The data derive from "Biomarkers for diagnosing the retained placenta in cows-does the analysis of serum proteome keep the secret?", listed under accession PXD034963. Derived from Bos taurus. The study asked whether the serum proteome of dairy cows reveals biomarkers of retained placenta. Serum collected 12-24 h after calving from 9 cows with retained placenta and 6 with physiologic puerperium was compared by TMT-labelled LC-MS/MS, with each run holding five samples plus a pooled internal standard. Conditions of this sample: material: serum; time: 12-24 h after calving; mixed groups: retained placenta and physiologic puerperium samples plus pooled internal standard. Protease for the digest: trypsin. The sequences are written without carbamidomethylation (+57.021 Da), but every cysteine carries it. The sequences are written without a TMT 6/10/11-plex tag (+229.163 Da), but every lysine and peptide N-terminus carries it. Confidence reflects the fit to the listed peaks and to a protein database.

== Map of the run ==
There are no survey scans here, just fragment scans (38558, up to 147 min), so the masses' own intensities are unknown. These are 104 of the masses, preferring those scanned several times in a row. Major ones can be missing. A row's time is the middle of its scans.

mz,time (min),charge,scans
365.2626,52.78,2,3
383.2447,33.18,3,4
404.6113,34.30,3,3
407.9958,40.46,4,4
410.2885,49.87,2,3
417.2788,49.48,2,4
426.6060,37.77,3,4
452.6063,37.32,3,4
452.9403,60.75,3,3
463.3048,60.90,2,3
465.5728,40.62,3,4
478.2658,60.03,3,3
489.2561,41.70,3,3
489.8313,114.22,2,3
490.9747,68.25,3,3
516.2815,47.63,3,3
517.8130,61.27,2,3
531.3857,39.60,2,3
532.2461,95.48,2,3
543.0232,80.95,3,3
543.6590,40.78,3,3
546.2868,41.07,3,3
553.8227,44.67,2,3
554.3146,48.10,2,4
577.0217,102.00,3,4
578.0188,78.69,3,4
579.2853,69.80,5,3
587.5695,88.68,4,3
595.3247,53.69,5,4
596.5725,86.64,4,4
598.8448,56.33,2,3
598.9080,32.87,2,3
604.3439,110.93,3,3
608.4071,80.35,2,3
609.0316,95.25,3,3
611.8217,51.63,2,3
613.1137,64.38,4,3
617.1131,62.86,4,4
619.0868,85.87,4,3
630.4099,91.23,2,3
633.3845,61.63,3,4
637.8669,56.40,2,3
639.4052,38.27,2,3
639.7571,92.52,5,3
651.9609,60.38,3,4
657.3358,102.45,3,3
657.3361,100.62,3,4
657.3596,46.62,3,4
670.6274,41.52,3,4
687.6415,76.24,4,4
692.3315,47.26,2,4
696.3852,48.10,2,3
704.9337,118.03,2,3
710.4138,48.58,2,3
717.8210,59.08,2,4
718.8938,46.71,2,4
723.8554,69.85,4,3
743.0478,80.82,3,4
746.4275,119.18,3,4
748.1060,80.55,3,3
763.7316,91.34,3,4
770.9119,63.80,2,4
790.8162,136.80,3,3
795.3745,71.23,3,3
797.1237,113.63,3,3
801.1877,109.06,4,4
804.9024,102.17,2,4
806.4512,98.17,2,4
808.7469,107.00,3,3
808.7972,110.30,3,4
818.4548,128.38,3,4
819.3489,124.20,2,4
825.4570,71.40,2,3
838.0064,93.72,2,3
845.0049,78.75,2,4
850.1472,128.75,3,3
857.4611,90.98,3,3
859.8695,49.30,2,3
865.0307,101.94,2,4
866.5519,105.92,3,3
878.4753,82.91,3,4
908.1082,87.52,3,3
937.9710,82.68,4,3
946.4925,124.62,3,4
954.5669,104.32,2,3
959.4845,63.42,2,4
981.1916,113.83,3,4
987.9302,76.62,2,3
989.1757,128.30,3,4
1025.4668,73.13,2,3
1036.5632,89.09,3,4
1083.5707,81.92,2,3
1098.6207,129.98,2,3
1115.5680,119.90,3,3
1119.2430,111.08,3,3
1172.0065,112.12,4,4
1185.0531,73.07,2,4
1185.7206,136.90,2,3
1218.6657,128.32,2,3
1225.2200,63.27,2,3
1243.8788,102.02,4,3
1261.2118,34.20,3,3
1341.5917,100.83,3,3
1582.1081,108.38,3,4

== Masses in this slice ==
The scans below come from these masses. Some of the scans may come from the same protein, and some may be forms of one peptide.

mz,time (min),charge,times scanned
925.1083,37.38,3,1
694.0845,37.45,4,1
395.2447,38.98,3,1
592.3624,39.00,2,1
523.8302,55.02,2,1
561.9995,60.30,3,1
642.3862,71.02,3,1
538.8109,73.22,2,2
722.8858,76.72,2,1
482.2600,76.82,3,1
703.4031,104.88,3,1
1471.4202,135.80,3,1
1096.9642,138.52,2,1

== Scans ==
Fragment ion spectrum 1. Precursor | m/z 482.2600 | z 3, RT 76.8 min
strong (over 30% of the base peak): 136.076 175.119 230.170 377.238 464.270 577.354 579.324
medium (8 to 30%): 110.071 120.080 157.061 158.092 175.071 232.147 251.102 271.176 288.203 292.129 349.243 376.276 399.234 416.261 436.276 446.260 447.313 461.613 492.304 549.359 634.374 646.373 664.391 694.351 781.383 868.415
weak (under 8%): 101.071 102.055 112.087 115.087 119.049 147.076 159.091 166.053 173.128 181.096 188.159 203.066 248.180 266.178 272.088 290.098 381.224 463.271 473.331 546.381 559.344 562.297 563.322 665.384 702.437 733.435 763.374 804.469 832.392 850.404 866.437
Hits: {"FSISSDYQLR": 0.99}
Source protein: Endopin 2C (Q32T06)
Explained peaks: imm(Q) at 101.071, imm(R-NH3) at 112.087, imm(F) at 120.080, imm(Y) at 136.076, SS-CO internal at 147.076, SS-H2O internal at 157.061, y1-NH3 at 158.092, SS internal at 175.071, y1 at 175.119, SD internal at 203.066, cleaved tag at 230.170, y2-NH3 at 271.176, SSD-H2O internal at 272.088, y2 at 288.203, SSD internal at 290.098, YQ internal at 292.129, a1 at 349.243, b1 at 377.238, y3-NH3 at 399.234, y3 at 416.261, a2 at 436.276, b2-H2O at 446.260, b2 at 464.270, a3 at 549.359, b3-H2O at 559.344, y4-NH3 at 562.297, b3 at 577.354, y4 at 579.324, b4-H2O at 646.373, b4 at 664.391, y5 at 694.351, y6-H2O at 763.374, y6 at 781.383, y7-H2O at 850.404, b6 at 866.437, y7 at 868.415

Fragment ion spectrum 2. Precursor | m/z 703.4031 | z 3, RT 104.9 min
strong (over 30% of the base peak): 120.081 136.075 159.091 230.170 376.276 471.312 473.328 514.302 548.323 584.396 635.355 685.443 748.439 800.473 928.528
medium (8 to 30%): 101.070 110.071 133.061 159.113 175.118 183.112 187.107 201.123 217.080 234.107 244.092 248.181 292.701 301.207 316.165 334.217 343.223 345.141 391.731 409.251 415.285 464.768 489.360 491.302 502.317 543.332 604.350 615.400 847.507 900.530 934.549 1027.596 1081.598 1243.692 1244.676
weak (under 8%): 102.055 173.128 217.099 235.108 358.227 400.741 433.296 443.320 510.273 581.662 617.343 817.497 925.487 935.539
Hits: {"AGIITDQVFSVLSGKD": 0.99}
Source protein: Apolipoprotein C-II (APOC2, P19034)
Explained peaks: imm(Q) at 101.070, imm(F) at 120.081, SV-CO internal at 159.113, LS-CO internal at 173.128, LS-H2O internal at 183.112, SV internal at 187.107, LS internal at 201.123, TD internal at 217.080, FS-H2O internal at 217.099, cleaved tag at 230.170, FS internal at 235.108, DQ internal at 244.092, b1 at 301.207, TDQ internal at 345.141, b2 at 358.227, GK internal at 415.285, a3 at 443.320, b3 at 471.312, y2 at 491.302, SGK internal at 502.317, y3 at 548.323, b4 at 584.396, LSGK internal at 615.400, y4-H2O at 617.343, y4 at 635.355, b5 at 685.443, y5 at 748.439, b6 at 800.473, y6 at 847.507, a7 at 900.530, b7 at 928.528, b8 at 1027.596, y8 at 1081.598, b10-H2O at 1243.692, b10-NH3 at 1244.676

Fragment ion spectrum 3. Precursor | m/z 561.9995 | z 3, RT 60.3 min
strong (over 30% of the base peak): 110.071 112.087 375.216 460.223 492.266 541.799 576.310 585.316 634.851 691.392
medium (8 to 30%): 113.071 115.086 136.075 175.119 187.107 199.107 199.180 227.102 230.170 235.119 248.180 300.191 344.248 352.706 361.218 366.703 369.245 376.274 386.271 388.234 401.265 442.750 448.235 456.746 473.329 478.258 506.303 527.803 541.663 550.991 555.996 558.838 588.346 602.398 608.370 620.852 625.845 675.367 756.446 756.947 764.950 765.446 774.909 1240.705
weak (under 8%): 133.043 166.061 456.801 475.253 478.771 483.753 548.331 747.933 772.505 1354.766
Hits: unknown

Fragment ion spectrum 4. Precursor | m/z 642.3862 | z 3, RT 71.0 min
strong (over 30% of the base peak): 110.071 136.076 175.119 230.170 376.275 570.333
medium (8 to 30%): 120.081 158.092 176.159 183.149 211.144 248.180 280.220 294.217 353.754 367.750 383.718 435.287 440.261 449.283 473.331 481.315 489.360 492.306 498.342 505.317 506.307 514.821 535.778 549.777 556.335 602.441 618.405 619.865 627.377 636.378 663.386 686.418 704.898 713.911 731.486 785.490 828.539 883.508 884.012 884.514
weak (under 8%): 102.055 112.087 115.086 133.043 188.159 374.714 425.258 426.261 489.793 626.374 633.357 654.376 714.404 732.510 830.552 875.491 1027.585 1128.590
Hits: no peptide assigned

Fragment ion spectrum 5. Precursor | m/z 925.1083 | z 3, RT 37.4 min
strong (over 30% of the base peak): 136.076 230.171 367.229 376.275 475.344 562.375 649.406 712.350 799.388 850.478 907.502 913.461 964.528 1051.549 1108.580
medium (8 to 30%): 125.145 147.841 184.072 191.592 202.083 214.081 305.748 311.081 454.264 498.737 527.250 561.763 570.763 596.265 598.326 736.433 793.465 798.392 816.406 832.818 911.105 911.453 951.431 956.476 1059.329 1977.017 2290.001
Hits: {"HSSGGGSRGGSSSGGGYGSGGGGSSSVK at M+1": 0.90}
Source protein: Keratin, type II cytoskeletal 2 epidermal (KRT2, P35908, Homo sapiens) (or a close relative), a common contaminant
Explained peaks: imm(Y) at 136.076, SGG-H2O internal at 184.072, SGG internal at 202.083, cleaved tag at 230.171, b1 at 367.229, y1 at 376.275, b2 at 454.264, y2 at 475.344, y3 at 562.375, y4 at 649.406, b6 at 712.350, y5 at 736.433, y6 at 793.465, b7 at 799.388, y7 at 850.478, y8 at 907.502, y9 at 964.528, y10 at 1051.549, y11 at 1108.580

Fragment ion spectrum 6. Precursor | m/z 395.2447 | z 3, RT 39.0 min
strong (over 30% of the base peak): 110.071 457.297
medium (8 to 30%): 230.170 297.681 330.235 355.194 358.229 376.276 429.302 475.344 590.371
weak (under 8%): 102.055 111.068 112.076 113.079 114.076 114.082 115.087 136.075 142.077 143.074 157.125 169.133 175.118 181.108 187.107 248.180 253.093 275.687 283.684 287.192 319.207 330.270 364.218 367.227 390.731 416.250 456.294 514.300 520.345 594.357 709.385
Hits: {"GAVHDVK": 0.99}
Source protein: Dermcidin (DCD, P81605, Homo sapiens), a common contaminant
Explained peaks: imm(H) at 110.071, cleaved tag at 230.170, HD internal at 253.093, b1 at 287.192, b4++ at 297.681, a2 at 330.235, b5++ at 355.194, b2 at 358.229, y4++ at 364.218, y1 at 376.276, a3 at 429.302, b3 at 457.297, y2 at 475.344, y3 at 590.371, b4 at 594.357, b5 at 709.385

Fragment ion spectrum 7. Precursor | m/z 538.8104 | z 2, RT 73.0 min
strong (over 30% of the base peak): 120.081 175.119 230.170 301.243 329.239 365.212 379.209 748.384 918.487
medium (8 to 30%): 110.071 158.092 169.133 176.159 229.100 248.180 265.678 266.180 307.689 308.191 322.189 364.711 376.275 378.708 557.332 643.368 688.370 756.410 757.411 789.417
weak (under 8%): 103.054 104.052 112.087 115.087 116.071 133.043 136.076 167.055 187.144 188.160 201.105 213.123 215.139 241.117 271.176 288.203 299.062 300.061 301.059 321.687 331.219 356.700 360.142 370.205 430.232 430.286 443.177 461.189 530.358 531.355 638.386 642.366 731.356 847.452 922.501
Hits: {"VPMMTLR": 0.98}
Source protein: Endopin 2C (Q32T06)
Explained peaks: imm(M) at 104.052, imm(R-NH3) at 112.087, y1-NH3 at 158.092, y1 at 175.119, cleaved tag at 230.170, y2-NH3 at 271.176, y2 at 288.203, a1 at 301.243, b1 at 329.239, PMM internal at 360.142, PMMT internal at 461.189, b3 at 557.332, b4 at 688.370, y6-NH3 at 731.356, y6 at 748.384, b5 at 789.417

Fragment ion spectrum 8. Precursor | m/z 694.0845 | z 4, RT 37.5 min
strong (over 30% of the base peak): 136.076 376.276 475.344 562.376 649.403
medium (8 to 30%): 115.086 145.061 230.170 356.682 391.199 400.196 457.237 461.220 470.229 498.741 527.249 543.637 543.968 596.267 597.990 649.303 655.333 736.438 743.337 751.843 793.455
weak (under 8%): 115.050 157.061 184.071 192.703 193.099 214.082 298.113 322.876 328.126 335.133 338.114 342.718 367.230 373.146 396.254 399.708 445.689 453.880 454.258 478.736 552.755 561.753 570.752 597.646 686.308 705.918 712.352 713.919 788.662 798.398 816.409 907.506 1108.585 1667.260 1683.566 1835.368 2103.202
Hits: {"HSSGGGSRGGSSSGGGYGSGGGGSSSVK at M+1": 0.90}
Source protein: Keratin, type II cytoskeletal 2 epidermal (KRT2, P35908, Homo sapiens) (or a close relative), a common contaminant
Explained peaks: GG internal at 115.050, imm(Y) at 136.076, SG internal at 145.061, cleaved tag at 230.170, GGGY internal at 335.133, b6++ at 356.682, b1 at 367.230, y1 at 376.276, b7-H2O++ at 391.199, b7++ at 400.196, b2 at 454.258, y2 at 475.344, y3 at 562.376, y4 at 649.403, b5 at 655.333, b6 at 712.352, y5 at 736.438, y6 at 793.455, y8 at 907.506, y11 at 1108.585

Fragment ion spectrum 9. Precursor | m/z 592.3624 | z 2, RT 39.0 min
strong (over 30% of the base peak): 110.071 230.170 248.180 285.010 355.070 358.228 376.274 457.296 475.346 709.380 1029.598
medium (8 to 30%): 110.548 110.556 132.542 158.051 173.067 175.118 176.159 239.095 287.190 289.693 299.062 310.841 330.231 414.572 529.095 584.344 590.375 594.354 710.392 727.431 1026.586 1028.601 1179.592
The same neutral mass as scan 6, in a different charge state and at about the same time. Shared peaks include that scan's b1, b2, b3, b4, b5, y1, y2 and y3.
Hits: {"GAVHDVK": 0.99}
Source protein: Dermcidin (DCD, P81605, Homo sapiens), a common contaminant
Explained peaks: imm(H) at 110.071, cleaved tag at 230.170, b1 at 287.190, a2 at 330.231, b2 at 358.228, y1 at 376.274, b3 at 457.296, y2 at 475.346, y3 at 590.375, b4 at 594.354, b5 at 709.380, y4 at 727.431

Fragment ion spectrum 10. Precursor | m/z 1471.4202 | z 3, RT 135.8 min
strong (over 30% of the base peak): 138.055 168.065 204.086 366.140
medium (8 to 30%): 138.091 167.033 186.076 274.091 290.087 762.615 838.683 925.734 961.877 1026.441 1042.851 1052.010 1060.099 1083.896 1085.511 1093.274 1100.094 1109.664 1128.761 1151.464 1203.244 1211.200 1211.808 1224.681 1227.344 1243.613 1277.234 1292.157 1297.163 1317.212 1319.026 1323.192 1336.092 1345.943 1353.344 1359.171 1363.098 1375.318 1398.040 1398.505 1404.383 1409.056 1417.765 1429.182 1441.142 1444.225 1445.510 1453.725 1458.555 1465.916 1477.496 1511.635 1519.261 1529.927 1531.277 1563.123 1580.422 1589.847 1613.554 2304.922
Hits: no reliable match

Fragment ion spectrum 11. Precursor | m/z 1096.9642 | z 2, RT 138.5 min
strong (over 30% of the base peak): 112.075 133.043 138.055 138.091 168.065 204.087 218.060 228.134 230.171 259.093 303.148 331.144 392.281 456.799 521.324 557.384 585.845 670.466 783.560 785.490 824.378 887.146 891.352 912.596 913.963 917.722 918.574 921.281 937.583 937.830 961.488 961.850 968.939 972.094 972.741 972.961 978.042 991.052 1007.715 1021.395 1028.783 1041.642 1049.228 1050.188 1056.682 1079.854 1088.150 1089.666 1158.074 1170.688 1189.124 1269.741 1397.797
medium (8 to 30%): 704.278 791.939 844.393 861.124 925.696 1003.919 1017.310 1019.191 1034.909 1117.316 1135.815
Hits: no reliable match

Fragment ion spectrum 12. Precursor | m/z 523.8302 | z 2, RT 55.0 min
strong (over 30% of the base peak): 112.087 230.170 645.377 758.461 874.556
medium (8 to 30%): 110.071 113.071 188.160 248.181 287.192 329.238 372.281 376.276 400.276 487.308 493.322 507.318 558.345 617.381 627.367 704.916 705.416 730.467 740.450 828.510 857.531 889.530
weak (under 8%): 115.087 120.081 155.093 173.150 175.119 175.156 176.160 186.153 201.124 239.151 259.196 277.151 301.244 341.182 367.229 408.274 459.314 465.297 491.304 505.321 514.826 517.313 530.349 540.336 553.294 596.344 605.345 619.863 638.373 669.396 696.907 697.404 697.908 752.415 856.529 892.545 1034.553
Hits: unassigned

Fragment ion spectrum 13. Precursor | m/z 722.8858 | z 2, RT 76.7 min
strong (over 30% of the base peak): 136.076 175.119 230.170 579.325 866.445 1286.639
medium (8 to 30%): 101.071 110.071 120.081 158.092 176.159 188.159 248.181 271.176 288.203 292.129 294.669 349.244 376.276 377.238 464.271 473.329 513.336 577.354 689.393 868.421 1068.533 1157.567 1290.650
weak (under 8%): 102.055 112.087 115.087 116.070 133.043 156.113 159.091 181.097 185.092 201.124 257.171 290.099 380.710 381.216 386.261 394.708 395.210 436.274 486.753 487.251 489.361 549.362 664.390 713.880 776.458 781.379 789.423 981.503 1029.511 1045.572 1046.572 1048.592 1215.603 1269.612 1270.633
Same neutral mass as scan 1, at another charge and at about the same time. Recurring here: scan 1's b3, b4, b6, y1, y2, y4, y6 and y7.
Hits: {"FSISSDYQLR": 0.99}
Source protein: Endopin 2C (Q32T06)
Explained peaks: imm(Q) at 101.071, imm(R-NH3) at 112.087, imm(F) at 120.081, imm(Y) at 136.076, y1-NH3 at 158.092, y1 at 175.119, SI internal at 201.124, cleaved tag at 230.170, y2-NH3 at 271.176, y2 at 288.203, SSD internal at 290.099, YQ internal at 292.129, a1 at 349.244, b1 at 377.238, a2 at 436.274, b2 at 464.271, a3 at 549.362, b3 at 577.354, y4 at 579.325, b4 at 664.390, precursor-H2O++ at 713.880, y6 at 781.379, b6 at 866.445, y7 at 868.421, y8 at 981.503, b7 at 1029.511, y9 at 1068.533, b8 at 1157.567

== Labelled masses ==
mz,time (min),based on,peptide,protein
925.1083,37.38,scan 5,HSSGGGSRGGSSSGGGYGSGGGGSSSVK at M+1,"KRT2 of Homo sapiens (or a close relative), a contaminant"
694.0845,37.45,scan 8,HSSGGGSRGGSSSGGGYGSGGGGSSSVK at M+1,"KRT2 of Homo sapiens (or a close relative), a contaminant"
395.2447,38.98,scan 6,GAVHDVK,"DCD of Homo sapiens, a contaminant"
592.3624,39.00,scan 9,GAVHDVK,"DCD of Homo sapiens, a contaminant"
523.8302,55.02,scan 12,not assigned,-
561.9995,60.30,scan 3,not assigned,-
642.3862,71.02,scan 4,not assigned,-
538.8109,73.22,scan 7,VPMMTLR,Endopin 2C (Q32T06)
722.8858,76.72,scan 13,FSISSDYQLR,Endopin 2C (Q32T06)
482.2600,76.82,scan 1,FSISSDYQLR,Endopin 2C (Q32T06)
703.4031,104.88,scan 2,AGIITDQVFSVLSGKD,APOC2
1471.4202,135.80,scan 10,not assigned,-
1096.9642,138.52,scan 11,not assigned,-

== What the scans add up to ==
- Scans 1, 7 and 13: 2 peptides of Endopin 2C (Q32T06). These scans cover residues 235-241 and 309-318 of its 414 residues.